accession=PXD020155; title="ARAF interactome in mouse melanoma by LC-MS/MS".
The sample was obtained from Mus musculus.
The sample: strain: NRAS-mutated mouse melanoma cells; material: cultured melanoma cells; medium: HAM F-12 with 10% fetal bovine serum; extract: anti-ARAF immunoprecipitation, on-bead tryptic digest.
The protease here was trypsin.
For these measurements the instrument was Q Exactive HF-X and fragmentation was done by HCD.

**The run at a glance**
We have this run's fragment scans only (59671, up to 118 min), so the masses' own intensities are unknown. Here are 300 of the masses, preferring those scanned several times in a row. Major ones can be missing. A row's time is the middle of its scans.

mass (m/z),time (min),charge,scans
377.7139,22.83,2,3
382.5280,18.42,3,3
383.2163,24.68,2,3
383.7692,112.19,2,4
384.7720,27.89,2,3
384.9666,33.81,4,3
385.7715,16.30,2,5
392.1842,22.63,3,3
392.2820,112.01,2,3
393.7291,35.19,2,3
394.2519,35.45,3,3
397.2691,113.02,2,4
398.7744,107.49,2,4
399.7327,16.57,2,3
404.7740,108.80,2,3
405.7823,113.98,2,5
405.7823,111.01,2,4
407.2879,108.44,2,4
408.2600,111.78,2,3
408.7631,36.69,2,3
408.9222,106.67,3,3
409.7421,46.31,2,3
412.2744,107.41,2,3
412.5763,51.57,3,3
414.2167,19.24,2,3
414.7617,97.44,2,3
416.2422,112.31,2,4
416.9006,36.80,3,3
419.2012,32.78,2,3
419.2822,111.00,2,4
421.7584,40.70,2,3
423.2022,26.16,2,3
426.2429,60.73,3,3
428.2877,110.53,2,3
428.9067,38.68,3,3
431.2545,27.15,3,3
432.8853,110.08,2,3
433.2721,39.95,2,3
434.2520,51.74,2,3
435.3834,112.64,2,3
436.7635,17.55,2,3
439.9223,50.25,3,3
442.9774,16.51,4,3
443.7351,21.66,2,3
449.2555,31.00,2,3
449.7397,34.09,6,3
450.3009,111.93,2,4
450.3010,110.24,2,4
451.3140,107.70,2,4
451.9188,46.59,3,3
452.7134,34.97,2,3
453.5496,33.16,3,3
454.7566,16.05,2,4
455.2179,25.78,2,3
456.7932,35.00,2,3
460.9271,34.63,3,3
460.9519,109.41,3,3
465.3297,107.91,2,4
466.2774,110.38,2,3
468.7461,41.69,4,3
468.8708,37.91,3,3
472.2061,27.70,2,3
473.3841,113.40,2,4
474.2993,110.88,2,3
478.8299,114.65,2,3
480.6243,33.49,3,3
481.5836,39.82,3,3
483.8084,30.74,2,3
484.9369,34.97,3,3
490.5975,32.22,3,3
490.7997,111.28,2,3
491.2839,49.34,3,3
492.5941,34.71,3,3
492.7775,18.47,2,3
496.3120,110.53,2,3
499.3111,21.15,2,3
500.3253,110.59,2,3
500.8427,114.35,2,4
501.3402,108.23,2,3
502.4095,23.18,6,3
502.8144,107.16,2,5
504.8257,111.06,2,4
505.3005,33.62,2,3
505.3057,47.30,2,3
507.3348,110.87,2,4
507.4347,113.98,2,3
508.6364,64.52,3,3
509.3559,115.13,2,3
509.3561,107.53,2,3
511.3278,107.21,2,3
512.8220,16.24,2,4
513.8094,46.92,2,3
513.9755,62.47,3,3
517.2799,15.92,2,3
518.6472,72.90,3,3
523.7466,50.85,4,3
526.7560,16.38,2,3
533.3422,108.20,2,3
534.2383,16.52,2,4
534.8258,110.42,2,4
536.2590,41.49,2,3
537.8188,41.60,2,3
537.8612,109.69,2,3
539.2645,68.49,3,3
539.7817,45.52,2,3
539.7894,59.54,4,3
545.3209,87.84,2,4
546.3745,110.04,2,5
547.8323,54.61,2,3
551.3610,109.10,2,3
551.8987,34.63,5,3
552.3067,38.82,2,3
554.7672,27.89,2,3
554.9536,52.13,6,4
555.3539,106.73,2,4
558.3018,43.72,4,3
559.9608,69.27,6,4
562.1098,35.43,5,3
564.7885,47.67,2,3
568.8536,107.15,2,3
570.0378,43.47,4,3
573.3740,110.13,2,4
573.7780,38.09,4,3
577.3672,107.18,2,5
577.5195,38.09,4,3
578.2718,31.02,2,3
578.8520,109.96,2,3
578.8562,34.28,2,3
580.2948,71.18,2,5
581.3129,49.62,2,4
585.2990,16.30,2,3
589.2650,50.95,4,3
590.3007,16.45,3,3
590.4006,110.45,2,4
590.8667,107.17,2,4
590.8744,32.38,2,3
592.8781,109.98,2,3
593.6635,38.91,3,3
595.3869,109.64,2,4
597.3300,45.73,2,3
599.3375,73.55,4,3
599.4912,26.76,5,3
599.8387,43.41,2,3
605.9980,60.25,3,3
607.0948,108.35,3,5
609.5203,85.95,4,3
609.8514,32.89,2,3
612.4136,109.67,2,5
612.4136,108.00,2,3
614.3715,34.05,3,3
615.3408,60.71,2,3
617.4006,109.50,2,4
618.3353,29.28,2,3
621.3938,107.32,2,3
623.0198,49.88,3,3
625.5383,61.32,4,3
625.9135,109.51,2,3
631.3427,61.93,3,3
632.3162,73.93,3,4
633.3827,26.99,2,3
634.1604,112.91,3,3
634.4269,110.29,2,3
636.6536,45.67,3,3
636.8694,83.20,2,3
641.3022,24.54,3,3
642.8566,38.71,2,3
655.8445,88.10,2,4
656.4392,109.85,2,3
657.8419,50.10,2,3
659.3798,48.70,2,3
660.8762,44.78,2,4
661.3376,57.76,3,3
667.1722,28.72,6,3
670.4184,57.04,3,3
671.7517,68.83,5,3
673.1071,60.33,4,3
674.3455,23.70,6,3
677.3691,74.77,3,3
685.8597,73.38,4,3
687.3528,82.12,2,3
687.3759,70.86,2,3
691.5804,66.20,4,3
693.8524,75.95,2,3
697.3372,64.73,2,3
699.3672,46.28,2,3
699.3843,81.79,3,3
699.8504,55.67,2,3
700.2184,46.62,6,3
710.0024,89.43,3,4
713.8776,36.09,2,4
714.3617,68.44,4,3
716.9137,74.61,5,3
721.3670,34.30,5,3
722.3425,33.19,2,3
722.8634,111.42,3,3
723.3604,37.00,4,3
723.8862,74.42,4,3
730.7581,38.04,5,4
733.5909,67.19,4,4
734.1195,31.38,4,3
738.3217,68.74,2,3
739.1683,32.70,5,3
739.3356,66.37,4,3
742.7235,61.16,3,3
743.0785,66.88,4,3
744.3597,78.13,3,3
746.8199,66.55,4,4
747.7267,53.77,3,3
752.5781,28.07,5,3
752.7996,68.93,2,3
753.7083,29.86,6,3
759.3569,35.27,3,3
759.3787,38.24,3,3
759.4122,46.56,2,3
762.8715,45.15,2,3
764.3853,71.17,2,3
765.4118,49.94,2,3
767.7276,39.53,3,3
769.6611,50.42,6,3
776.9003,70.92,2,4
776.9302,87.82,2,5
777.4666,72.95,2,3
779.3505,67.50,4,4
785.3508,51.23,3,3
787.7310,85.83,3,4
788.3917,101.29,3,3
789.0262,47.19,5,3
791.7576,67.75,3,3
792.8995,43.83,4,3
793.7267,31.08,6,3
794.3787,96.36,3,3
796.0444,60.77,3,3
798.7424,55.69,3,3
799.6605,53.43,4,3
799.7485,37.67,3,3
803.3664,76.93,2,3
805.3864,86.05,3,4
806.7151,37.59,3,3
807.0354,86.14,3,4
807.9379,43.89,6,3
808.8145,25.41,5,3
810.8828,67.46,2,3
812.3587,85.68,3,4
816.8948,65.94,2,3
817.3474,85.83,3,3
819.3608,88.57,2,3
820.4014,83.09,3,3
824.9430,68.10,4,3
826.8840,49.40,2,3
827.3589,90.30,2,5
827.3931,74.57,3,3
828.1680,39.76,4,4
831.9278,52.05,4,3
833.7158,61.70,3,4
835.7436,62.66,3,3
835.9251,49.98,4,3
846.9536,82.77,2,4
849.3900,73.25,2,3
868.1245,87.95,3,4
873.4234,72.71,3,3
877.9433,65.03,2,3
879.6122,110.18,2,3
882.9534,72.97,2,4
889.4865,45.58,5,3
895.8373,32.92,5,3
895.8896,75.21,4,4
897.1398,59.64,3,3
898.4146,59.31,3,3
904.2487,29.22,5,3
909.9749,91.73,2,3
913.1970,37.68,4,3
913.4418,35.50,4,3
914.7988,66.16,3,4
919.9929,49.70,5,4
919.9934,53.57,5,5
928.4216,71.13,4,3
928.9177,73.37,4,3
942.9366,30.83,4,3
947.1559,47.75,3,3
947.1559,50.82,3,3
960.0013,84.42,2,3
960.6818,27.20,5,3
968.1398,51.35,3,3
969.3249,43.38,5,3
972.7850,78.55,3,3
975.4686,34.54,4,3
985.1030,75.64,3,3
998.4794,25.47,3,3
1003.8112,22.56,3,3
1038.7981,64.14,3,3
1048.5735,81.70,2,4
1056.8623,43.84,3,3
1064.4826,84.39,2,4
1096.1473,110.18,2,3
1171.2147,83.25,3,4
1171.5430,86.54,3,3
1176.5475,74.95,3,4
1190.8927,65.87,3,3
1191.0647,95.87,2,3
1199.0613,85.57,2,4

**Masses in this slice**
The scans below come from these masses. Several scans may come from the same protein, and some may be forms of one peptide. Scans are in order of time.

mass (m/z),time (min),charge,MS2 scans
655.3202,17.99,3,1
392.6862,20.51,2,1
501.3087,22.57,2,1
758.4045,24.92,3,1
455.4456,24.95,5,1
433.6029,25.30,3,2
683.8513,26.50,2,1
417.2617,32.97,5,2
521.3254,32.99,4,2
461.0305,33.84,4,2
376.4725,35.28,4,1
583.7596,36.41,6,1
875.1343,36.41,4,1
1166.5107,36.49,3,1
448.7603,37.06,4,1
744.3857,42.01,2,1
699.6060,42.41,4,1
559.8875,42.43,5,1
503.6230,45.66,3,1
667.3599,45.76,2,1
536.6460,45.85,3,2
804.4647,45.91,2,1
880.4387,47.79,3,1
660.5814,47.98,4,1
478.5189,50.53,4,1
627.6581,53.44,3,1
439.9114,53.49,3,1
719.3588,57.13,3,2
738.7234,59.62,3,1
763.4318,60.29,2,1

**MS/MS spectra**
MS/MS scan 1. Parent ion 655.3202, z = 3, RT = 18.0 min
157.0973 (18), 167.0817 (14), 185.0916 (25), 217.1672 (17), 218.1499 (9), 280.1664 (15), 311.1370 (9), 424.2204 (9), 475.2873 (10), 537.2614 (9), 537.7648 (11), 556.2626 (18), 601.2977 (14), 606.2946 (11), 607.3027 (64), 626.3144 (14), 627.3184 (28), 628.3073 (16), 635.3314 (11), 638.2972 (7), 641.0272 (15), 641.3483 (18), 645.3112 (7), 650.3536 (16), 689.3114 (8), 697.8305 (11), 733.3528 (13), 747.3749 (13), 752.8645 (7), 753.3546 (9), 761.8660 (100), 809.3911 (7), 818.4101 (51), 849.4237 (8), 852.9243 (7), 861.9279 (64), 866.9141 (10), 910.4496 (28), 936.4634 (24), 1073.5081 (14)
Peak assignments: 218.1499 -> y2 +AK, 475.2873 -> y4 +EK, 849.4237 -> y8, 936.4634 -> y9 +S, 1073.5081 -> y10 +H, 537.2614 -> y10 2+, 697.8305 -> y13 2+ +SPH, 733.3528 -> y14 2+ +A, 761.8660 -> y15 2+ +G, 818.4101 -> y16 2+ +L, 861.9279 -> y17 2+ +S, 910.4496 -> y18 2+ +P, 607.3027 -> y18 3+, 645.3112 -> y12-H2O 2+, 689.3114 -> y13-NH3 2+, 752.8645 -> y15-H2O 2+, 753.3546 -> y15-NH3 2+, 809.3911 -> y16-H2O 2+, 852.9243 -> y17-H2O 2+, 311.1370 -> b4-H2O, 424.2204 -> b5-H2O, 157.0973 -> internal-SP-CO, 167.0817 -> internal-SP-H2O, 185.0916 -> internal-SP, 537.7648 -> y10 2+ iso1
Putative IDs: {"GSPSLGASPHHSSTGEEKAK": 0.99}
Protein: Rab11 family-interacting protein 5 (Rab11fip5, Q8R361)

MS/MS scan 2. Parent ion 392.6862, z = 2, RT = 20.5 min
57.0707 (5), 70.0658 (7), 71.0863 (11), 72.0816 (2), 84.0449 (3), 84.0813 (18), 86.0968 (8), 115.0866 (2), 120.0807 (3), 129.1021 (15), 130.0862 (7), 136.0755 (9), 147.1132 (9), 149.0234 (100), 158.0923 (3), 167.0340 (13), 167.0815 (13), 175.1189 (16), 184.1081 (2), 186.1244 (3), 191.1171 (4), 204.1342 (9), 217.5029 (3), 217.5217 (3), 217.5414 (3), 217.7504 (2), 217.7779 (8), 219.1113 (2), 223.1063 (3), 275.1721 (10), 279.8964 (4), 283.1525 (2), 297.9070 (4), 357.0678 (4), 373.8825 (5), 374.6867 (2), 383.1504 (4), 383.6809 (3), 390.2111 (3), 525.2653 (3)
Peak assignments: 147.1132 -> y1 +K, 204.1342 -> y2 +G, 275.1721 -> y3 +A, 525.2653 -> y5 +SY, 129.1021 -> y1-H2O, 130.0862 -> y1-NH3, 186.1244 -> y2-H2O, 383.6809 -> precursor-H2O 2+, 84.0449 -> imm. Q-NH3, 84.0813 -> imm. K-NH3, 136.0755 -> imm. Y
Putative IDs: {"QMSYAGK": 0.95}
Protein: RNA-binding protein 7 (Rbm7, Q9CQT2)

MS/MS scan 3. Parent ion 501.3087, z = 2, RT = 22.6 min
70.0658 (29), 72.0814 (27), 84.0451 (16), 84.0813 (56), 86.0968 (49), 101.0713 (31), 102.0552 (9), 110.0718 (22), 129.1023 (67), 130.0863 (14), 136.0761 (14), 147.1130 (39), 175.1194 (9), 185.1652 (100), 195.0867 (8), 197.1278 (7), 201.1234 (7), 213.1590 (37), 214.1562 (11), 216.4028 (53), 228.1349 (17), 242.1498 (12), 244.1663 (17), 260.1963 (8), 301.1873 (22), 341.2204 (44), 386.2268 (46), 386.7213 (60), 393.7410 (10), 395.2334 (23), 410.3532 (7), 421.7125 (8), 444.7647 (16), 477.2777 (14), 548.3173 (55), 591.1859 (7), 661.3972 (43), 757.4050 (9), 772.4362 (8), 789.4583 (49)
Peak assignments: 147.1130 -> y1 +K, 477.2777 -> y4 +SRS, 548.3173 -> y5 +A, 661.3972 -> y6 +I, 789.4583 -> y7 +Q, 395.2334 -> y7 2+, 444.7647 -> y8 2+ +V, 213.1590 -> b2 +LV, 341.2204 -> b3 +Q, 129.1023 -> y1-H2O, 130.0863 -> y1-NH3, 772.4362 -> y7-NH3, 386.2268 -> y7-H2O 2+, 386.7213 -> y7-NH3 2+, 185.1652 -> a2, 214.1562 -> internal-QI-CO, 228.1349 -> internal-VQ, 242.1498 -> internal-QI, 72.0814 -> imm. V, 84.0451 -> imm. Q-NH3, 84.0813 -> imm. K-NH3, 86.0968 -> imm. L/I, 101.0713 -> imm. Q
Putative IDs: {"LVQIASRSK": 0.99}
Protein: Heterogeneous nuclear ribonucleoprotein U-like protein 2 (Hnrnpul2, Q00PI9)

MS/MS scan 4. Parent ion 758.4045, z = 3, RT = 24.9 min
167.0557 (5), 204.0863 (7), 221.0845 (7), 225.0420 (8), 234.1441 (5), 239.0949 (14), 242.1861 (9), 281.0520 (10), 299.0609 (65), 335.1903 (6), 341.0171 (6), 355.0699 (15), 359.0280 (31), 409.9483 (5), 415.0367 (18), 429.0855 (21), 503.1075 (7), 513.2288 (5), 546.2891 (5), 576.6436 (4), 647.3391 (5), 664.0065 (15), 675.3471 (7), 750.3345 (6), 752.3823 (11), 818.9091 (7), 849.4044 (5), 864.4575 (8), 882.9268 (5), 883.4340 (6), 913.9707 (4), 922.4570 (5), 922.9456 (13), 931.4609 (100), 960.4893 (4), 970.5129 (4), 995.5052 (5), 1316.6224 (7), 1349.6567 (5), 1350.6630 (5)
Peak assignments: 234.1441 -> y2 +SK, 335.1903 -> y3 +T, 546.2891 -> y5 +PN, 675.3471 -> y12 2+, 882.9268 -> y16 2+, 931.4609 -> y17 2+ +P, 995.5052 -> y18 2+ +K, 664.0065 -> y18 3+, 864.4575 -> b16 2+, 922.4570 -> y17-H2O 2+, 922.9456 -> y17-NH3 2+, 513.2288 -> internal-PESAQ, 883.4340 -> y16 2+ iso1
Putative IDs: {"LGIKPESAQPHRPTTNPNTSK": 0.90}
Protein: Cysteine and glycine-rich protein 2 (Csrp2, P97314)

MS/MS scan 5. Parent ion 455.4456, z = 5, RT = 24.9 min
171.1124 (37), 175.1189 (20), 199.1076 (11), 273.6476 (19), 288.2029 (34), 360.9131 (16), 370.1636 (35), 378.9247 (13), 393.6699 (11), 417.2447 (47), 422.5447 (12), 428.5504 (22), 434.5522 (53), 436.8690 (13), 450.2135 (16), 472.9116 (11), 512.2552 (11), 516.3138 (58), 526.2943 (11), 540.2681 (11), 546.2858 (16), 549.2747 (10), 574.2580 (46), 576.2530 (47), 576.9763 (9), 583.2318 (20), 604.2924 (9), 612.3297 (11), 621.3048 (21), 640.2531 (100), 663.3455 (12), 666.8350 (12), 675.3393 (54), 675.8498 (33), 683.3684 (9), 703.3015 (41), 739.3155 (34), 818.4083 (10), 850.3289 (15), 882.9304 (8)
Same neutral mass as scan 4, in a different charge state and at about the same time. The peaks in common include scan 4's y5, y12 2+ and y16 2+.
Peak assignments: 546.2858 -> y5, 273.6476 -> y5 2+, 675.3393 -> y12 2+, 818.4083 -> y15 2+ +SAQ, 882.9304 -> y16 2+ +E, 621.3048 -> y17 3+ +P, 171.1124 -> b2 +LG, 666.8350 -> y12-NH3 2+
Putative IDs: {"LGIKPESAQPHRPTTNPNTSK": 0.90}
Protein: Cysteine and glycine-rich protein 2 (Csrp2, P97314)

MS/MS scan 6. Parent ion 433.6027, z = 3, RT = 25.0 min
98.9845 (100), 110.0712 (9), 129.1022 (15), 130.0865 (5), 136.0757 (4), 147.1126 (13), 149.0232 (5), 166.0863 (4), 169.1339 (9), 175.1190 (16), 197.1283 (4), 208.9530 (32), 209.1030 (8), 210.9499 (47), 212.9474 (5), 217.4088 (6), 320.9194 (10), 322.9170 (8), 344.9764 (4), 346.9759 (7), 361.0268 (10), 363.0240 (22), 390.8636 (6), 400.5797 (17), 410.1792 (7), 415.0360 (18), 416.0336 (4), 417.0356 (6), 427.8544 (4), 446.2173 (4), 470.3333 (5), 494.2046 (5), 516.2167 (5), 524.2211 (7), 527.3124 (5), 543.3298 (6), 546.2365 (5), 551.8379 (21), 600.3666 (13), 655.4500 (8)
Peak assignments: 147.1126 -> y1 +K, 470.3333 -> y4 +PLL, 655.4500 -> y6 +GK, 551.8379 -> y10 2+, 600.3666 -> y11 2+ +P, 400.5797 -> y11 3+, 197.1283 -> b2 +VP, 129.1022 -> y1-H2O, 130.0865 -> y1-NH3, 543.3298 -> y10-NH3 2+, 169.1339 -> a2, 110.0712 -> imm. H
Putative IDs: {"VPPNHVGKPLLK": 0.90}
Protein: Protein FAM98A (Fam98a, Q3TJZ6)

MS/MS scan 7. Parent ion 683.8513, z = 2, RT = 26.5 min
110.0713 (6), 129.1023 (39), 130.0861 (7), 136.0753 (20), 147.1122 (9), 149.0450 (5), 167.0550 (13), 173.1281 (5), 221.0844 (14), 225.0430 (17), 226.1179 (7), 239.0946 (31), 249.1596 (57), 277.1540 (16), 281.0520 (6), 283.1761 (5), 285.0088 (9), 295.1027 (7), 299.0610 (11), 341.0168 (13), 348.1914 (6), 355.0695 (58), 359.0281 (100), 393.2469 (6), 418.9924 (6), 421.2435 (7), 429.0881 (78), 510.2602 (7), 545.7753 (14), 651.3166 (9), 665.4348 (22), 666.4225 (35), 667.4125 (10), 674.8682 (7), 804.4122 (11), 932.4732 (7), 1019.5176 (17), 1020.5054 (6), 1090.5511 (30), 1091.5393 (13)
Peak assignments: 147.1122 -> y1 +K, 804.4122 -> y7, 932.4732 -> y8 +Q, 1019.5176 -> y9 +S, 510.2602 -> y9 2+, 1090.5511 -> y10 +A, 545.7753 -> y10 2+, 277.1540 -> b2 +YI, 348.1914 -> b3 +A, 129.1023 -> y1-H2O, 130.0861 -> y1-NH3, 249.1596 -> a2, 136.0753 -> imm. Y
Putative IDs: {"YIASQADDRSLK": 0.90}
Protein: Protein HIRA (Hira, Q61666)

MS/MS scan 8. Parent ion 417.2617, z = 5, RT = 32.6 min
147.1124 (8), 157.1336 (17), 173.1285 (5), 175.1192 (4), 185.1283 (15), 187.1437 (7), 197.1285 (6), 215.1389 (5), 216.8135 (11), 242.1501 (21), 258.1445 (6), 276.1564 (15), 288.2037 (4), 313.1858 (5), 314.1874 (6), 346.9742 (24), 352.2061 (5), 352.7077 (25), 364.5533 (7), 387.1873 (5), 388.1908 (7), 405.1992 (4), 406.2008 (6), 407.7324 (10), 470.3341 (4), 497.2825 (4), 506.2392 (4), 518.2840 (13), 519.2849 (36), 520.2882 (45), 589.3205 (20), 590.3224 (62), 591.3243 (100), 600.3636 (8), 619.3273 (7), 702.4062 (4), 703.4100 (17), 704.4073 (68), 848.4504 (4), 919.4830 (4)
Against scan 6, this peptide measures about 783.49 Da heavier. Shared peaks include that scan's y1, y4 and y11 2+.
Peak assignments: 147.1124 -> y1 +K, 187.1437 -> y3 2+ +LL, 470.3341 -> y4 +P, 600.3636 -> y11 2+
Putative IDs: {"LKETLAKVPPNHVGKPLLK": 0.60}
Protein: Protein FAM98A (Fam98a, Q3TJZ6), if the peptide is right

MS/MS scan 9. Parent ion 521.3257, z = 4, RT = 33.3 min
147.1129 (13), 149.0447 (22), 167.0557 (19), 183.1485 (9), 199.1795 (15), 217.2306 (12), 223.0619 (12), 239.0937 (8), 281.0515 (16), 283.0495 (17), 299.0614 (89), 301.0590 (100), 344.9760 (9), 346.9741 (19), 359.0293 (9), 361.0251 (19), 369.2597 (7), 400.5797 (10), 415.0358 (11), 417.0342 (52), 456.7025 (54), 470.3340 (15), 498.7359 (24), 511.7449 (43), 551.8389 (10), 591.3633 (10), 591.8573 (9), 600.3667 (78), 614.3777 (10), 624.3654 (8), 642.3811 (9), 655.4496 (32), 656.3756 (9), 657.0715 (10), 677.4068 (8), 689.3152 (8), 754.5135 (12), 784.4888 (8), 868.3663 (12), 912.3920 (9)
Compared with scan 6, this peptide measures about 783.49 Da heavier. Recurring here: that scan's y1, y4, y6, y10 2+, y11 2+ and y11 3+.
Peak assignments: 147.1129 -> y1 +K, 470.3340 -> y4 +PLL, 655.4496 -> y6 +GK, 754.5135 -> y7 +V, 551.8389 -> y10 2+ +PNH, 600.3667 -> y11 2+ +P, 400.5797 -> y11 3+, 614.3777 -> y17 3+, 657.0715 -> y18 3+ +K, 784.4888 -> b7, 591.8573 -> y11-NH3 2+, 656.3756 -> b12-NH3 2+
Putative IDs: {"LKETLAKVPPNHVGKPLLK": 0.99}
Protein: Protein FAM98A (Fam98a, Q3TJZ6)

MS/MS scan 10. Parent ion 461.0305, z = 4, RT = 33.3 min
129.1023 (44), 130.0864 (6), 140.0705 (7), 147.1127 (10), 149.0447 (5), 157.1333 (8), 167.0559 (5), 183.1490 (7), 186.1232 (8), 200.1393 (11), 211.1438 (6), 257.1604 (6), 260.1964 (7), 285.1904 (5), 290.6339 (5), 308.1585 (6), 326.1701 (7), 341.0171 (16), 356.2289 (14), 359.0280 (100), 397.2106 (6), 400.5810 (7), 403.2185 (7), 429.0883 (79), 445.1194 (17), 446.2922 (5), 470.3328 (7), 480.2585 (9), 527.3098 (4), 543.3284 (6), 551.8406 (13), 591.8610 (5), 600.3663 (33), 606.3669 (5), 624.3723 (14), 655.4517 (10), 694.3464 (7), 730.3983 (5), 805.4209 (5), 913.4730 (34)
Against scan 9, the neutral mass is about 241.18 Da lighter. Recurring here: scan 9's y1, y4, y6, y10 2+, y11 2+ and y11 3+.
Peak assignments: 147.1127 -> y1 +K, 260.1964 -> y2 +L, 470.3328 -> y4 +PL, 655.4517 -> y6 +GK, 446.2922 -> y8 2+ +HV, 551.8406 -> y10 2+ +PN, 600.3663 -> y11 2+ +P, 400.5810 -> y11 3+, 129.1023 -> y1-H2O, 130.0864 -> y1-NH3, 543.3284 -> y10-NH3 2+, 326.1701 -> b3-H2O, 397.2106 -> b4-H2O, 624.3723 -> b6-H2O, 285.1904 -> internal-VGK
Putative IDs: {"ETLAKVPPNHVGKPLLK": 0.90}
Protein: Protein FAM98A (Fam98a, Q3TJZ6)

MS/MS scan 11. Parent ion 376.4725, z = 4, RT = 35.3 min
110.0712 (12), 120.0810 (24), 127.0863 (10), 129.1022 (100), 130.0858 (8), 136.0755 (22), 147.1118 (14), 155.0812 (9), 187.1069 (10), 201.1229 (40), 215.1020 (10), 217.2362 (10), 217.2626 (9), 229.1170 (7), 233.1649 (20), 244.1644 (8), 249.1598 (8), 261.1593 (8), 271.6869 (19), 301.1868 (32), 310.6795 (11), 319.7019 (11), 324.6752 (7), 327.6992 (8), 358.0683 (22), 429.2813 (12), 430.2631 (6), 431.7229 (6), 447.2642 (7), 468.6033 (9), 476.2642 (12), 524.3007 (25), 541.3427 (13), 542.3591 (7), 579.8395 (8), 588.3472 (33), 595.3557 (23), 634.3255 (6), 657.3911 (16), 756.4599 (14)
Peak assignments: 147.1118 -> y1 +K, 244.1644 -> y2 +P, 301.1868 -> y3 +G, 429.2813 -> y4 +K, 542.3591 -> y5 +L, 271.6869 -> y5 2+, 657.3911 -> y6 +D, 756.4599 -> y7 +V, 447.2642 -> y8 2+ +H, 524.3007 -> y10 2+ +GP, 588.3472 -> y11 2+ +K, 430.2631 -> y12 3+ +L, 468.6033 -> y13 3+ +D, 215.1020 -> b2 +VD, 129.1022 -> y1-H2O, 130.0858 -> y1-NH3, 579.8395 -> y11-NH3 2+, 187.1069 -> a2, 110.0712 -> imm. H
Putative IDs: {"VDLKGPHVDLKGPK": 0.99}
Protein: AHNAK nucleoprotein 2 (Ahnak2, A0A7N9VR94)

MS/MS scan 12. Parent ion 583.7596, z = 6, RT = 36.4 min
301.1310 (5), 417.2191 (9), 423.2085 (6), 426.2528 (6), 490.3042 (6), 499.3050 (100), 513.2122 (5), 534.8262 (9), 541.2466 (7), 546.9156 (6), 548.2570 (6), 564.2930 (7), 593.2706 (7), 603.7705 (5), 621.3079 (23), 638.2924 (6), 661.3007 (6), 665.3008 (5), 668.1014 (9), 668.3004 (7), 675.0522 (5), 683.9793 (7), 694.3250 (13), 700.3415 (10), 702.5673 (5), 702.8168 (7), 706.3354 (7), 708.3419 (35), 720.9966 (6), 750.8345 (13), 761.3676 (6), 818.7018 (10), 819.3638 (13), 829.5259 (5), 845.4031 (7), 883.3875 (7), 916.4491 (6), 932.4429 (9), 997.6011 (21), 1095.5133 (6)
Peak assignments: 417.2191 -> y4, 564.2930 -> y5 +F, 621.3079 -> y6 +G, 708.3419 -> y7 +S, 845.4031 -> y8 +H, 423.2085 -> y8 2+, 932.4429 -> y9 +S, 1095.5133 -> y10 +Y, 548.2570 -> y10 2+, 750.8345 -> y14 2+, 819.3638 -> y15 2+ +H, 883.3875 -> y16 2+ +Q, 638.2924 -> y17 3+ +F, 683.9793 -> y18 3+ +H, 818.7018 -> y21 3+ +FEQ, 603.7705 -> y11-NH3 2+
Putative IDs: {"GSQTYHQGGQFEQHFQHGGYQYSHSGFGQGR": 0.90}
Protein: Protein FAM98A (Fam98a, Q3TJZ6)

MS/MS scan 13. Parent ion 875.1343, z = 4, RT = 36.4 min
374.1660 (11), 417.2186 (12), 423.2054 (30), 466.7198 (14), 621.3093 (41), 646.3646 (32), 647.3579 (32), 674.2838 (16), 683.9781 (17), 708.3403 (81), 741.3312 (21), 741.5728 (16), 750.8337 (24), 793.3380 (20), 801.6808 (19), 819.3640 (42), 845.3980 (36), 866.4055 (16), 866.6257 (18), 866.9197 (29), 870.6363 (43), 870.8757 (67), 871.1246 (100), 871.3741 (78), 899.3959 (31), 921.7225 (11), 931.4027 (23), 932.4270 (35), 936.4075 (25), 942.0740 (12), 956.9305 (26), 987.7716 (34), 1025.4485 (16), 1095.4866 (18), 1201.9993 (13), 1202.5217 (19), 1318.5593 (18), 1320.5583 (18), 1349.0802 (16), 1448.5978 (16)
The same neutral mass as scan 12, in a different charge state and at about the same time. Recurring here: scan 12's y6, y7, y8, y8 2+, y9, y14 2+, y15 2+ and y18 3+.
Peak assignments: 417.2186 -> y4, 621.3093 -> y6 +GF, 708.3403 -> y7 +S, 845.3980 -> y8 +H, 423.2054 -> y8 2+, 932.4270 -> y9 +S, 466.7198 -> y9 2+, 1095.4866 -> y10 +Y, 750.8337 -> y14 2+, 819.3640 -> y15 2+ +H, 956.9305 -> y17 2+ +FQ, 1025.4485 -> y18 2+ +H, 683.9781 -> y18 3+, 899.3959 -> y24 3+, 942.0740 -> y25 3+ +Q, 987.7716 -> y26 3+ +H, 374.1660 -> b4, 674.2838 -> b6 +YH, 1320.5583 -> b12, 1448.5978 -> b13 +Q, 793.3380 -> b14 2+ +H, 1201.9993 -> b21 2+, 801.6808 -> b21 3+, 1318.5593 -> b23-NH3 2+, 870.6363 -> precursor-H2O 4+, 870.8757 -> precursor-NH3 4+, 871.1246 -> precursor-NH3 4+ iso1, 871.3741 -> precursor-NH3 4+ iso2
Putative IDs: {"GSQTYHQGGQFEQHFQHGGYQYSHSGFGQGR": 0.99}
Protein: Protein FAM98A (Fam98a, Q3TJZ6)

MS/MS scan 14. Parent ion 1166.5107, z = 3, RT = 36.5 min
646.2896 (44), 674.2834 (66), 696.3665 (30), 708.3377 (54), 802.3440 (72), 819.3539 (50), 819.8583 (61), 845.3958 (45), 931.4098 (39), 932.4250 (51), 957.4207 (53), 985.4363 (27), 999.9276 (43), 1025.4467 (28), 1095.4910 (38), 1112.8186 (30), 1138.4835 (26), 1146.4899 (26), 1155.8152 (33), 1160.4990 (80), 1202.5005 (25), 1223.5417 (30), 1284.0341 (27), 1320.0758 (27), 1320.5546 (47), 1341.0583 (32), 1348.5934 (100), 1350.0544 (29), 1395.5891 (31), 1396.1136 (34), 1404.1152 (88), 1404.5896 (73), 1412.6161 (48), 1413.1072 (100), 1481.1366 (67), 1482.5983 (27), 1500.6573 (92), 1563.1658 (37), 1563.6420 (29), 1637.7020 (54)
The same neutral mass as scan 13, in a different charge state and at about the same time. The peaks in common include that scan's b6, b12, y7, y8, y9, y10, y15 2+ and y18 2+.
Peak assignments: 708.3377 -> y7, 845.3958 -> y8 +H, 932.4250 -> y9 +S, 1095.4910 -> y10 +Y, 1223.5417 -> y11 +Q, 1500.6573 -> y14 +GGY, 1637.7020 -> y15 +H, 819.3539 -> y15 2+, 1025.4467 -> y18 2+ +HFQ, 1320.0758 -> y23 2+, 1348.5934 -> y24 2+ +G, 1412.6161 -> y25 2+ +Q, 1481.1366 -> y26 2+ +H, 674.2834 -> b6, 802.3440 -> b7 +Q, 1320.5546 -> b12, 1395.5891 -> b24 2+, 1404.1152 -> y25-NH3 2+, 646.2896 -> a6, 1160.4990 -> precursor-H2O 3+, 819.8583 -> y15 2+ iso1, 1413.1072 -> y25 2+ iso1
Putative IDs: {"GSQTYHQGGQFEQHFQHGGYQYSHSGFGQGR": 0.90}
Protein: Protein FAM98A (Fam98a, Q3TJZ6)

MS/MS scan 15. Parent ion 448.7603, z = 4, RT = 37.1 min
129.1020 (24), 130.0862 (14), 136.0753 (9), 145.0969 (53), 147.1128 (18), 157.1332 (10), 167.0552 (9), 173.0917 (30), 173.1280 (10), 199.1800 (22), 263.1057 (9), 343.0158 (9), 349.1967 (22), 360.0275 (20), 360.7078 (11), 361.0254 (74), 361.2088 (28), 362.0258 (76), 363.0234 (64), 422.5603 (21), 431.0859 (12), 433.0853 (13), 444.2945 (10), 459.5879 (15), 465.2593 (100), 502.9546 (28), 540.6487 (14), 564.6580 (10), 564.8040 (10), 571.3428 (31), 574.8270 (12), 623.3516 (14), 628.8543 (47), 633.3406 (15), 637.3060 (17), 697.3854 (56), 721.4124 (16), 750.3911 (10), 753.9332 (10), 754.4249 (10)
Peak assignments: 147.1128 -> y1 +K, 145.0969 -> y3 2+ +AA, 571.3428 -> y11 2+, 628.8543 -> y12 2+ +D, 697.3854 -> y13 2+ +H, 465.2593 -> y13 3+, 753.9332 -> y14 2+ +I, 502.9546 -> y14 3+, 540.6487 -> y15 3+ +L, 173.0917 -> b2 +TA, 129.1020 -> y1-H2O, 130.0862 -> y1-NH3, 633.3406 -> b6-H2O
Putative IDs: {"TALIHDGLARGIREAAK": 0.90}
Protein: Small ribosomal subunit protein eS12 (Rps12, P63323)

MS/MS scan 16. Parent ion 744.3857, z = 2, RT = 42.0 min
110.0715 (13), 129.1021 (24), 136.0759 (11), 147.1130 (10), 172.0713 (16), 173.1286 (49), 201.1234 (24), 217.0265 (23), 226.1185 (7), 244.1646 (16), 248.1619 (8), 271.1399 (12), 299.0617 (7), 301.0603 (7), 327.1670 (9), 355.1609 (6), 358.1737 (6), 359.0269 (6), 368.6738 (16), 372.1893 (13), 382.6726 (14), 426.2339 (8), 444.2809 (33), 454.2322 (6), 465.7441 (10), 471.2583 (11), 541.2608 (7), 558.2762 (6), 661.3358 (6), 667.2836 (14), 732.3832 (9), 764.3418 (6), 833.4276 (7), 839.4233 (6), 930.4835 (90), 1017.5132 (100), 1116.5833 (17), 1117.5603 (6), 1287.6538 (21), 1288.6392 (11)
Peak assignments: 661.3358 -> y5, 732.3832 -> y6 +A, 833.4276 -> y7 +T, 930.4835 -> y8 +P, 465.7441 -> y8 2+, 1017.5132 -> y9 +S, 1116.5833 -> y10 +V, 1287.6538 -> y12 +GN, 201.1234 -> b2 +TV, 372.1893 -> b4 +GN, 471.2583 -> b5 +V, 355.1609 -> b4-NH3, 454.2322 -> b5-NH3, 541.2608 -> b6-NH3, 173.1286 -> a2, 172.0713 -> internal-GN, 271.1399 -> internal-VGN, 358.1737 -> internal-GNVS
Putative IDs: {"TVGNVSPTAQMVQR": 0.99}
Protein: RNA-binding protein 7 (Rbm7, Q9CQT2)

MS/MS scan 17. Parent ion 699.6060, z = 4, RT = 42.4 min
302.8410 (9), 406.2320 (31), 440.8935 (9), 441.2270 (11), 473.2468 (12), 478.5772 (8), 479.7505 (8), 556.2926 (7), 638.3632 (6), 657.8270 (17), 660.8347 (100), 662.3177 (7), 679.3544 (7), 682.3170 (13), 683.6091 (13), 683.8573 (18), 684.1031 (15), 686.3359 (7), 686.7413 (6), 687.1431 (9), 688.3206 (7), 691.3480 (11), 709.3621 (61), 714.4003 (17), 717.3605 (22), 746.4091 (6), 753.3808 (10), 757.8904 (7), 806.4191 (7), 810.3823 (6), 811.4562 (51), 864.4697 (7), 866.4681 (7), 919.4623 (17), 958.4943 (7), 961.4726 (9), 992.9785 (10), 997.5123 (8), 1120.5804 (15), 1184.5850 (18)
Peak assignments: 714.4003 -> y5, 811.4562 -> y6 +P, 406.2320 -> y6 2+, 958.4943 -> y7 +M[Oxidation], 479.7505 -> y7 2+, 1184.5850 -> y9 +PE, 660.8347 -> b12 2+, 440.8935 -> b12 3+, 709.3621 -> b13 2+ +P, 473.2468 -> b13 3+, 757.8904 -> b14 2+ +P, 806.4191 -> b15 2+ +P, 919.4623 -> b17 2+ +PE, 992.9785 -> b18 2+ +M[Oxidation], 662.3177 -> b18 3+, 683.6091 -> precursor-CH4SO 4+, 441.2270 -> b12 3+ iso1, 683.8573 -> precursor-CH4SO 4+ iso1, 684.1031 -> precursor-CH4SO 4+ iso2
Putative IDs: {"VPDRGGRPNEIEPPPPEM[Oxidation]PPWQKR": 0.90}
Protein: Protein FAM98A (Fam98a, Q3TJZ6) (or a close relative)

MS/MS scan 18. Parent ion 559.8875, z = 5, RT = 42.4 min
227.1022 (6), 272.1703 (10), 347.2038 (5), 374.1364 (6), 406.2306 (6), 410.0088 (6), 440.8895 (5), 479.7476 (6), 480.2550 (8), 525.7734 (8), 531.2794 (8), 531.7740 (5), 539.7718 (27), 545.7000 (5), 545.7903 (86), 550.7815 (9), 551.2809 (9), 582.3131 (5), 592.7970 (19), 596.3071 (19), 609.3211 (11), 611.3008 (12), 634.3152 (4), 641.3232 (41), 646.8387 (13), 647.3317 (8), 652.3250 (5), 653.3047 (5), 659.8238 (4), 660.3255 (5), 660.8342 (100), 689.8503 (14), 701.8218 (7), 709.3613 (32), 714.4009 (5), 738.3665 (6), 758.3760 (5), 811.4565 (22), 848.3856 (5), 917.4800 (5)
Same neutral mass as scan 17, at another charge and at about the same time. Recurring here: scan 17's b12 2+, b12 3+, b13 2+, y5, y6, y6 2+ and y7 2+.
Peak assignments: 714.4009 -> y5, 811.4565 -> y6 +P, 406.2306 -> y6 2+, 479.7476 -> y7 2+ +M[Oxidation], 592.7970 -> y9 2+ +PE, 641.3232 -> y10 2+ +P, 689.8503 -> y11 2+ +P, 738.3665 -> y12 2+ +P, 539.7718 -> b10 2+, 596.3071 -> b11 2+ +I, 660.8342 -> b12 2+ +E, 440.8895 -> b12 3+, 709.3613 -> b13 2+ +P, 609.3211 -> y10-CH4SO 2+, 652.3250 -> b12-NH3 2+, 227.1022 -> internal-EP, 374.1364 -> internal-PEM[Oxidation]
Putative IDs: {"VPDRGGRPNEIEPPPPEM[Oxidation]PPWQKR": 0.90}
Protein: Protein FAM98A (Fam98a, Q3TJZ6) (or a close relative)

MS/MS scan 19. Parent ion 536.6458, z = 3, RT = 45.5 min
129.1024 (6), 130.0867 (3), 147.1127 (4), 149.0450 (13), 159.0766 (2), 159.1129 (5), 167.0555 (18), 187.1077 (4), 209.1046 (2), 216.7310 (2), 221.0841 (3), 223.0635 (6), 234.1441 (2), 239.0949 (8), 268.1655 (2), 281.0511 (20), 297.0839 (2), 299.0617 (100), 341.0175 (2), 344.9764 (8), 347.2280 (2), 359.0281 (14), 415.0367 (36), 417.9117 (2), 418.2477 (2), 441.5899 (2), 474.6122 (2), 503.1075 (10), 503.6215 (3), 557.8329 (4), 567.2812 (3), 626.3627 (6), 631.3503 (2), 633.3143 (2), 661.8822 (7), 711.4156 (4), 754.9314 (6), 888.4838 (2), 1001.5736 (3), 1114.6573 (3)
Peak assignments: 147.1127 -> y1 +K, 234.1441 -> y2 +S, 347.2280 -> y3 +L, 888.4838 -> y8, 1001.5736 -> y9 +L, 1114.6573 -> y10 +L, 557.8329 -> y10 2+, 626.3627 -> y11 2+ +H, 661.8822 -> y12 2+ +A, 441.5899 -> y12 3+, 711.4156 -> y13 2+ +V, 474.6122 -> y13 3+, 754.9314 -> y14 2+ +S, 503.6215 -> y14 3+, 187.1077 -> b2 +VS, 631.3503 -> b12 2+, 129.1024 -> y1-H2O, 130.0867 -> y1-NH3, 268.1655 -> b3-H2O, 159.1129 -> a2
Putative IDs: {"VSVAHLLAARQDLSK": 0.99}
Protein: Protein FAM98A (Fam98a, Q3TJZ6)

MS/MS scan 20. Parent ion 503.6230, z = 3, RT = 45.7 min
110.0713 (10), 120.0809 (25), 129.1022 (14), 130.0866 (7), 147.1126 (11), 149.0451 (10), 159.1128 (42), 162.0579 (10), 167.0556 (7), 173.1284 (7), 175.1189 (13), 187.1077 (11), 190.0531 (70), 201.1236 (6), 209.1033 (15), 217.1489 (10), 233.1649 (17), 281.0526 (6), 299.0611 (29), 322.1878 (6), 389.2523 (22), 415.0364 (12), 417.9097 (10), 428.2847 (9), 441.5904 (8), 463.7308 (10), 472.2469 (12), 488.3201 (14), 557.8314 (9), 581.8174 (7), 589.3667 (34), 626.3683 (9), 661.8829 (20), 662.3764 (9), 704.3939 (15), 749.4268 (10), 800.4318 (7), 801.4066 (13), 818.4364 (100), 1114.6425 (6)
Relative to scan 19, this peptide measures about 99.07 Da lighter. Recurring here: that scan's y1, y10, y10 2+, y11 2+, y12 2+ and y12 3+. Shifted by that mass, divided by the ion's charge: that scan's b12 2+ to 581.8174 (b11 2+ here).
Peak assignments: 147.1126 -> y1 +K, 1114.6425 -> y10, 557.8314 -> y10 2+, 626.3683 -> y11 2+ +H, 417.9097 -> y11 3+, 661.8829 -> y12 2+ +A, 441.5904 -> y12 3+, 187.1077 -> b2 +SV, 581.8174 -> b11 2+, 129.1022 -> y1-H2O, 130.0866 -> y1-NH3, 800.4318 -> y7-NH3, 159.1128 -> a2, 322.1878 -> internal-AHL, 110.0713 -> imm. H
Putative IDs: {"SVAHLLAARQDLSK": 0.90}
Protein: Protein FAM98A (Fam98a, Q3TJZ6)

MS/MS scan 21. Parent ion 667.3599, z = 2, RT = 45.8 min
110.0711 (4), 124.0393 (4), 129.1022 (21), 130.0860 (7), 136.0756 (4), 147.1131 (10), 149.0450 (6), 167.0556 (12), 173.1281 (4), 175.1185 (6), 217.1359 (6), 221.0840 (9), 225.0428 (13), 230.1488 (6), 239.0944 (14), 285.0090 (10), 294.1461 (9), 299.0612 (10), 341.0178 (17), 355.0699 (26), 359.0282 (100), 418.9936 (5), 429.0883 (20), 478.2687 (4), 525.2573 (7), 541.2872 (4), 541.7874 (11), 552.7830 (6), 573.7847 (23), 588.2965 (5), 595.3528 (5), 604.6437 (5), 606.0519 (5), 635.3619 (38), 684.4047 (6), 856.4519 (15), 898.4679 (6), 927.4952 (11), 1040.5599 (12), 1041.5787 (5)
Peak assignments: 147.1131 -> y1 +K, 294.1461 -> y2 +M[Oxidation], 478.2687 -> y4 +AL, 684.4047 -> b6, 856.4519 -> b8 +GD, 927.4952 -> b9 +A, 1040.5599 -> b10 +L, 129.1022 -> y1-H2O, 130.0860 -> y1-NH3, 230.1488 -> y2-CH4SO, 173.1281 -> a2, 635.3619 -> precursor-CH4SO 2+
Putative IDs: {"SILRVDGDALM[Oxidation]K": 0.90}
Protein: Protein LLP homolog (Llph, Q9D945)

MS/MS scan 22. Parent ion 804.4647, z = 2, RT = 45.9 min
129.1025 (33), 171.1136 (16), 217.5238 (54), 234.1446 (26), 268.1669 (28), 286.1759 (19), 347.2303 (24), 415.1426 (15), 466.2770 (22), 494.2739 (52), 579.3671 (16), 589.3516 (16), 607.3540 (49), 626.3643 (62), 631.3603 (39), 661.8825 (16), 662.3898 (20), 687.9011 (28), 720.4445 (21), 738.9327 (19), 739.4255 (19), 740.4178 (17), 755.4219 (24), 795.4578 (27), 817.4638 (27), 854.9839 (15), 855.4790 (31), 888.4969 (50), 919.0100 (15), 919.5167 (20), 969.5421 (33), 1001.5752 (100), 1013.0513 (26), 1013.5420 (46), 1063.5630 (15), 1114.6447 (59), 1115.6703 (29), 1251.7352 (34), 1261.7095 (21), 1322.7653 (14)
Same neutral mass as scan 19, in a different charge state and at about the same time. Recurring here: that scan's b12 2+, y2, y3, y8, y9, y10, y11 2+ and y12 2+.
Peak assignments: 234.1446 -> y2 +SK, 347.2303 -> y3 +L, 817.4638 -> y7, 888.4969 -> y8 +A, 1001.5752 -> y9 +L, 1114.6447 -> y10 +L, 1251.7352 -> y11 +H, 626.3643 -> y11 2+, 1322.7653 -> y12 +A, 661.8825 -> y12 2+, 286.1759 -> b3 +VSV, 494.2739 -> b5 +AH, 607.3540 -> b6 +L, 720.4445 -> b7 +L, 1261.7095 -> b12, 631.3603 -> b12 2+, 687.9011 -> b13 2+ +L, 129.1025 -> y1-H2O, 268.1669 -> b3-H2O, 589.3516 -> b6-H2O, 466.2770 -> a5, 579.3671 -> a6, 795.4578 -> precursor-H2O 2+, 171.1136 -> internal-VA, 662.3898 -> y12 2+ iso1
Putative IDs: {"VSVAHLLAARQDLSK": 0.99}
Protein: Protein FAM98A (Fam98a, Q3TJZ6)

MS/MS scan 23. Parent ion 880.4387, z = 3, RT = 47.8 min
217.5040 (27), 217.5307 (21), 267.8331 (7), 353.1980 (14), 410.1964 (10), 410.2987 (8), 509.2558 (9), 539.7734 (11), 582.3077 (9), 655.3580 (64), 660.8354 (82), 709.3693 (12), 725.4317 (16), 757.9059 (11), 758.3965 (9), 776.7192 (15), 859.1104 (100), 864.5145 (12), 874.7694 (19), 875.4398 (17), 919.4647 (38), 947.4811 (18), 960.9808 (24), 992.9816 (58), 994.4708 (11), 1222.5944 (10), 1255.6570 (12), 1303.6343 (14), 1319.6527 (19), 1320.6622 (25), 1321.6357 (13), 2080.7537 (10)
Against scan 17, this peptide measures about 156.10 Da lighter. The peaks in common include that scan's b12 2+, b13 2+, b17 2+ and b18 2+. Moved by the same mass: that scan's y6 to 655.3580 (y5 here).
Peak assignments: 655.3580 -> y5, 1222.5944 -> y10, 1319.6527 -> y11 +P, 776.7192 -> y20 3+, 582.3077 -> b6, 539.7734 -> b10 2+, 1320.6622 -> b12 +IE, 660.8354 -> b12 2+, 709.3693 -> b13 2+ +P, 919.4647 -> b17 2+, 992.9816 -> b18 2+ +M[Oxidation], 1255.6570 -> y11-CH4SO, 1303.6343 -> b12-NH3, 859.1104 -> precursor-CH4SO 3+, 874.7694 -> precursor-NH3 3+
Putative IDs: {"VPDRGGRPNEIEPPPPEM[Oxidation]PPWQK": 0.90}
Protein: Protein FAM98A (Fam98a, Q3TJZ6) (or a close relative)

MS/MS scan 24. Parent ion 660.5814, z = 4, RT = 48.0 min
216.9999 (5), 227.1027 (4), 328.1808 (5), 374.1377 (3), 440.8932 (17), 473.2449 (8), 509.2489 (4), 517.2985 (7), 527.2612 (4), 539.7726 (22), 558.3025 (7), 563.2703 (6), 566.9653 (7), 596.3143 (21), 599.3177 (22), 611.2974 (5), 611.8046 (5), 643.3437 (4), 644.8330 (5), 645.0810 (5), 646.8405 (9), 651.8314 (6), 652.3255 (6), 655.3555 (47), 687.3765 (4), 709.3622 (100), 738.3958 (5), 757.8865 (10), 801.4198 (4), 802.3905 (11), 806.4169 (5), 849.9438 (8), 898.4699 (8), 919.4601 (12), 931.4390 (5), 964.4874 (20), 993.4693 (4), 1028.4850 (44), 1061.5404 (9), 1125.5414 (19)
The same neutral mass as scan 23, in a different charge state and at about the same time. The peaks in common include scan 23's b10 2+, b13 2+, b17 2+ and y5.
Peak assignments: 558.3025 -> y4, 655.3555 -> y5 +P, 328.1808 -> y5 2+, 802.3905 -> y6 +M[Oxidation], 931.4390 -> y7 +E, 1028.4850 -> y8 +P, 1125.5414 -> y9 +P, 563.2703 -> y9 2+, 611.8046 -> y10 2+ +P, 738.3958 -> b7, 539.7726 -> b10 2+ +PNE, 596.3143 -> b11 2+ +I, 440.8932 -> b12 3+ +E, 709.3622 -> b13 2+ +P, 473.2449 -> b13 3+, 757.8865 -> b14 2+ +P, 806.4169 -> b15 2+ +P, 919.4601 -> b17 2+ +PE, 964.4874 -> y8-CH4SO, 1061.5404 -> y9-CH4SO, 651.8314 -> b12-H2O 2+, 652.3255 -> b12-NH3 2+, 227.1027 -> internal-EP, 374.1377 -> internal-PEM[Oxidation], 509.2489 -> internal-PPWQ
Putative IDs: {"VPDRGGRPNEIEPPPPEM[Oxidation]PPWQK": 0.99}
Protein: Protein FAM98A (Fam98a, Q3TJZ6) (or a close relative)

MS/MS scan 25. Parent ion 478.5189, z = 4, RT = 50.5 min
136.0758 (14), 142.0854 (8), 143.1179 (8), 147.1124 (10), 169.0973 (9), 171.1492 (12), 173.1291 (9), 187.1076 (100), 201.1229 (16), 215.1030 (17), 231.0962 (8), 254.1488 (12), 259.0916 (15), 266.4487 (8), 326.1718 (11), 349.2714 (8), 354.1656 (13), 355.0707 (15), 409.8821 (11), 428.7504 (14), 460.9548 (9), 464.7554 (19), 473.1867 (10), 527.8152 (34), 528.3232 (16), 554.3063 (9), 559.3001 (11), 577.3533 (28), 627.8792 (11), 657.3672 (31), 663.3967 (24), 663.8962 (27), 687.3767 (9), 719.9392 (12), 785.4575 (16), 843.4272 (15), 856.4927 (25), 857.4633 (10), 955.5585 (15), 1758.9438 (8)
Peak assignments: 147.1124 -> y1 +K, 657.3672 -> y5, 785.4575 -> y6 +K, 856.4927 -> y7 +A, 428.7504 -> y7 2+, 955.5585 -> y8 +V, 527.8152 -> y9 2+ +V, 577.3533 -> y10 2+ +V, 627.8792 -> y11 2+ +T, 663.3967 -> y12 2+ +A, 719.9392 -> y13 2+ +I, 215.1030 -> b2 +DV, 473.1867 -> b4 +EE, 187.1076 -> a2, 173.1291 -> internal-TV-CO, 201.1229 -> internal-TV, 231.0962 -> internal-EE-CO, 259.0916 -> internal-EE, 663.8962 -> y12 2+ iso1
Putative IDs: {"DVEEIATVVVAKPRQEK": 0.99}
Protein: Protein LLP homolog (Llph, Q9D945)

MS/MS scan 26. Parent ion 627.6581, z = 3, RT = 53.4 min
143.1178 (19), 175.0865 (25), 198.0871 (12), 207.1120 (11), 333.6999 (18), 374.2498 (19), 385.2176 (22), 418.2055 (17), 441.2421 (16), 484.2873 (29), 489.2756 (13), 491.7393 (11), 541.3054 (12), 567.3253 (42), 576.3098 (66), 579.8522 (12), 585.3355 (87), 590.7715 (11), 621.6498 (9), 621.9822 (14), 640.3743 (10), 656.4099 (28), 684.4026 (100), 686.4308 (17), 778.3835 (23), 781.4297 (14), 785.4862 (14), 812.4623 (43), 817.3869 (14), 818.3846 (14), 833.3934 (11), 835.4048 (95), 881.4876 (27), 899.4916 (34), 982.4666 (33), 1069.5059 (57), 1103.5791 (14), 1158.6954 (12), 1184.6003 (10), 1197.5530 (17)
Peak assignments: 374.2498 -> y3 +RAK, 489.2756 -> y4 +D, 576.3098 -> y5 +S, 778.3835 -> y6 +W[Oxidation], 835.4048 -> y7 +G, 418.2055 -> y7 2+, 982.4666 -> y8 +F, 491.7393 -> y8 2+, 1069.5059 -> y9 +S, 1197.5530 -> y10 +Q, 385.2176 -> b3 +RLD, 484.2873 -> b4 +V, 585.3355 -> b5 +T, 684.4026 -> b6 +V, 812.4623 -> b7 +Q, 899.4916 -> b8 +S, 1103.5791 -> b10 +FG, 817.3869 -> y7-H2O, 818.3846 -> y7-NH3, 590.7715 -> y10-NH3 2+, 567.3253 -> b5-H2O, 333.6999 -> b6-H2O 2+, 881.4876 -> b8-H2O, 441.2421 -> b8-H2O 2+, 656.4099 -> a6, 621.6498 -> precursor-H2O 3+, 621.9822 -> precursor-NH3 3+
Putative IDs: {"RLDVTVQSFGW[Oxidation]SDRAK": 0.90}
Protein: Protein FAM98A (Fam98a, Q3TJZ6) (or a close relative)

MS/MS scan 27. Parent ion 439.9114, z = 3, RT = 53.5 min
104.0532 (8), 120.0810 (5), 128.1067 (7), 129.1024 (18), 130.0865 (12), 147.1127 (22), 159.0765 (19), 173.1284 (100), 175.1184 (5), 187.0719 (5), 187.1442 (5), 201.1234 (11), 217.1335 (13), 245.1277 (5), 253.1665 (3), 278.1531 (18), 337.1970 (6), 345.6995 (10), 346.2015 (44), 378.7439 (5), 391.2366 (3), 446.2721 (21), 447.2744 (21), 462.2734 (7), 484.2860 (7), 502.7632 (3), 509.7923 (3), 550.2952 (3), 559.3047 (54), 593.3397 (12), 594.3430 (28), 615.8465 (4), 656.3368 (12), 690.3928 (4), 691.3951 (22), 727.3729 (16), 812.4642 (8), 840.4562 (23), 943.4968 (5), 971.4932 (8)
Against scan 21, the neutral mass is about 15.99 Da lighter. Recurring here: scan 21's y1. Shifted by that mass: that scan's y2 to 278.1531, y4 to 462.2734.
Peak assignments: 147.1127 -> y1 +K, 278.1531 -> y2 +M, 391.2366 -> y3 +L, 462.2734 -> y4 +A, 502.7632 -> y9 2+, 559.3047 -> y10 2+ +L, 615.8465 -> y11 2+ +I, 201.1234 -> b2 +SI, 129.1024 -> y1-H2O, 130.0865 -> y1-NH3, 550.2952 -> y10-H2O 2+, 173.1284 -> a2, 159.0765 -> internal-DA-CO, 187.0719 -> internal-DA, 484.2860 -> internal-LRVD, 104.0532 -> imm. M
Putative IDs: {"SILRVDGDALMK": 0.99}
Protein: Protein LLP homolog (Llph, Q9D945)

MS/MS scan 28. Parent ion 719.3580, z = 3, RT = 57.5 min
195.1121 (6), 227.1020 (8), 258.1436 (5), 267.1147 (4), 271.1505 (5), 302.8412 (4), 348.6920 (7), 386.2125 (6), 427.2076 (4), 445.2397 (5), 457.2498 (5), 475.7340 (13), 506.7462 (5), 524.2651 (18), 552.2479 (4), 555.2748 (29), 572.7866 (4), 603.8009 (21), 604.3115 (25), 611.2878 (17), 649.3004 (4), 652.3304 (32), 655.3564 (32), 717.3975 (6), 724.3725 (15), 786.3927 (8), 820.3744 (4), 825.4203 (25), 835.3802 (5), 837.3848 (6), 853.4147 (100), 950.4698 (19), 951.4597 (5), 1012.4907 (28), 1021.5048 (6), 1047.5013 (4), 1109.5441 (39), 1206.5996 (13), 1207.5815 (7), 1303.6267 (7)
Peak assignments: 655.3564 -> y5, 786.3927 -> y6 +M, 1012.4907 -> y8 +PE, 506.7462 -> y8 2+, 1109.5441 -> y9 +P, 555.2748 -> y9 2+, 1206.5996 -> y10 +P, 603.8009 -> y10 2+, 1303.6267 -> y11 +P, 652.3304 -> y11 2+, 1021.5048 -> y17 2+, 271.1505 -> b3 +GGR, 611.2878 -> b6 +PNE, 724.3725 -> b7 +I, 853.4147 -> b8 +E, 427.2076 -> b8 2+, 950.4698 -> b9 +P, 475.7340 -> b9 2+, 1047.5013 -> b10 +P, 524.2651 -> b10 2+, 572.7866 -> b11 2+ +P, 258.1436 -> y2-NH3, 825.4203 -> a8, 195.1121 -> internal-PP, 227.1020 -> internal-EP, 552.2479 -> internal-PPPEM, 649.3004 -> internal-PPPPEM
Putative IDs: {"GGRPNEIEPPPPEMPPWQK": 0.99}
Protein: Protein FAM98A (Fam98a, Q3TJZ6) (or a close relative)

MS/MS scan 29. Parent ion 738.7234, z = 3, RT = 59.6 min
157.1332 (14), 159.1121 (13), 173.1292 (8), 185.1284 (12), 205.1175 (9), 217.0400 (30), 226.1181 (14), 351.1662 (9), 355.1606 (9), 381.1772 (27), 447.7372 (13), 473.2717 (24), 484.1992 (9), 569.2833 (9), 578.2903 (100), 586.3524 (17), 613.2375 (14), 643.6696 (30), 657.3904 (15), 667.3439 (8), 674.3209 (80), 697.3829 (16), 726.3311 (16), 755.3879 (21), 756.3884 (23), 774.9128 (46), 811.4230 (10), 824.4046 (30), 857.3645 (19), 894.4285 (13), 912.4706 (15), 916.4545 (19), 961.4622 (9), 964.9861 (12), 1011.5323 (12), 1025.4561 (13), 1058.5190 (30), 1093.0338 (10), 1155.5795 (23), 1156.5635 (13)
Peak assignments: 774.9128 -> y14 2+, 916.4545 -> y17 2+ +PAD, 964.9861 -> y18 2+ +P, 643.6696 -> y18 3+, 185.1284 -> b2 +AL, 157.1332 -> a2
Putative IDs: {"ALTPPADPPRYTFAPSASLNK": 0.60}
Protein: PDZ and LIM domain protein 7 (Pdlim7, Q3TJD7), if the peptide is right

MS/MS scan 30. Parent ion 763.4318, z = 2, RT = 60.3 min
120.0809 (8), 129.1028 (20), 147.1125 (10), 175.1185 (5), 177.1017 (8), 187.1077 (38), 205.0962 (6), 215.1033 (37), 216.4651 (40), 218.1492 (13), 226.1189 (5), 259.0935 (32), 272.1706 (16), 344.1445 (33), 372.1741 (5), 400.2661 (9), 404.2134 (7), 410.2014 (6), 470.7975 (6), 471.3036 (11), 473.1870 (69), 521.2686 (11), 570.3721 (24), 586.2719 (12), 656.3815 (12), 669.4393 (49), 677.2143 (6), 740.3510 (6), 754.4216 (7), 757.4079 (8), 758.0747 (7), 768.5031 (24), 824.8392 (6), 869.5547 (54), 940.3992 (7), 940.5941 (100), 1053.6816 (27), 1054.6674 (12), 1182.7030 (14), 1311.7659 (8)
Compared with scan 25, the neutral mass is about 385.20 Da lighter. Recurring here: scan 25's b2 and b4. Shifted by that mass, divided by the ion's charge: that scan's y5 to 272.1706 (y2 here), y6 to 400.2661 (y3 here), y7 to 471.3036 (y4 here), y8 to 570.3721 (y5 here), y12 2+ to 470.7975 (y9 2+ here).
Peak assignments: 175.1185 -> y1 +R, 272.1706 -> y2 +P, 400.2661 -> y3 +K, 471.3036 -> y4 +A, 570.3721 -> y5 +V, 669.4393 -> y6 +V, 768.5031 -> y7 +V, 869.5547 -> y8 +T, 940.5941 -> y9 +A, 470.7975 -> y9 2+, 1053.6816 -> y10 +I, 1182.7030 -> y11 +E, 1311.7659 -> y12 +E, 656.3815 -> y12 2+, 215.1033 -> b2 +DV, 344.1445 -> b3 +E, 473.1870 -> b4 +E, 586.2719 -> b5 +I, 740.3510 -> b7-H2O, 187.1077 -> a2, 754.4216 -> precursor-H2O 2+, 259.0935 -> internal-EE, 372.1741 -> internal-EEI
Putative IDs: {"DVEEIATVVVAKPR": 0.99}
Protein: Protein LLP homolog (Llph, Q9D945)

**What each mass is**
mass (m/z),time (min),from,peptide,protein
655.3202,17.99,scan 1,GSPSLGASPHHSSTGEEKAK,Rab11fip5
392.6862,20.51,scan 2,QMSYAGK,Rbm7
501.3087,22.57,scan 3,LVQIASRSK,Hnrnpul2
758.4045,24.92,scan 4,LGIKPESAQPHRPTTNPNTSK,Csrp2
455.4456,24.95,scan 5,LGIKPESAQPHRPTTNPNTSK,Csrp2
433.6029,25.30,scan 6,VPPNHVGKPLLK,Fam98a
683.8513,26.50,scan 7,YIASQADDRSLK,Hira
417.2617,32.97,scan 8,LKETLAKVPPNHVGKPLLK (uncertain),"Fam98a, if the peptide is right"
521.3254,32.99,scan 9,LKETLAKVPPNHVGKPLLK,Fam98a
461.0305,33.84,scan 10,ETLAKVPPNHVGKPLLK,Fam98a
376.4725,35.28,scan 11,VDLKGPHVDLKGPK,Ahnak2
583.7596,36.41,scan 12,GSQTYHQGGQFEQHFQHGGYQYSHSGFGQGR,Fam98a
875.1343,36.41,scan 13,GSQTYHQGGQFEQHFQHGGYQYSHSGFGQGR,Fam98a
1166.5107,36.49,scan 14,GSQTYHQGGQFEQHFQHGGYQYSHSGFGQGR,Fam98a
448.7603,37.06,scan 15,TALIHDGLARGIREAAK,Rps12
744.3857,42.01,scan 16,TVGNVSPTAQMVQR,Rbm7
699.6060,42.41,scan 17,VPDRGGRPNEIEPPPPEM[Oxidation]PPWQKR,Fam98a (or a close relative)
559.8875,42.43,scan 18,VPDRGGRPNEIEPPPPEM[Oxidation]PPWQKR,Fam98a (or a close relative)
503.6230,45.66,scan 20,SVAHLLAARQDLSK,Fam98a
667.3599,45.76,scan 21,SILRVDGDALM[Oxidation]K,Llph
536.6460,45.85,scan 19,VSVAHLLAARQDLSK,Fam98a
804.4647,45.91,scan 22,VSVAHLLAARQDLSK,Fam98a
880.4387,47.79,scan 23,VPDRGGRPNEIEPPPPEM[Oxidation]PPWQK,Fam98a (or a close relative)
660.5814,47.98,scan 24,VPDRGGRPNEIEPPPPEM[Oxidation]PPWQK,Fam98a (or a close relative)
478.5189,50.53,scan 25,DVEEIATVVVAKPRQEK,Llph
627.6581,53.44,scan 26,RLDVTVQSFGW[Oxidation]SDRAK,Fam98a (or a close relative)
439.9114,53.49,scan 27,SILRVDGDALMK,Llph
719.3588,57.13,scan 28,GGRPNEIEPPPPEMPPWQK,Fam98a (or a close relative)
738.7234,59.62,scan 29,ALTPPADPPRYTFAPSASLNK (uncertain),"Pdlim7, if the peptide is right"
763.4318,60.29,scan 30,DVEEIATVVVAKPR,Llph

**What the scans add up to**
- Scans 2 and 16: 2 peptides of RNA-binding protein 7 (Rbm7, Q9CQT2). These scans cover residues 120-133 and 153-159 of its 265 residues.
- Scans 6, 9, 10, 12, 13, 14, 17, 18, 19, 20, 22, 23, 24, 26 and 28: 10 peptides of Protein FAM98A (Fam98a, Q3TJZ6). These scans cover residues 175-193, 225-240, 263-277, 302-325 and 481-511 of its 515 residues. 4 of the peptides could also come from a close relative. Scan 8 may belong here too.
- Scans 21, 25, 27 and 30: 3 peptides of Protein LLP homolog (Llph, Q9D945). These scans cover residues 31-59 of its 130 residues.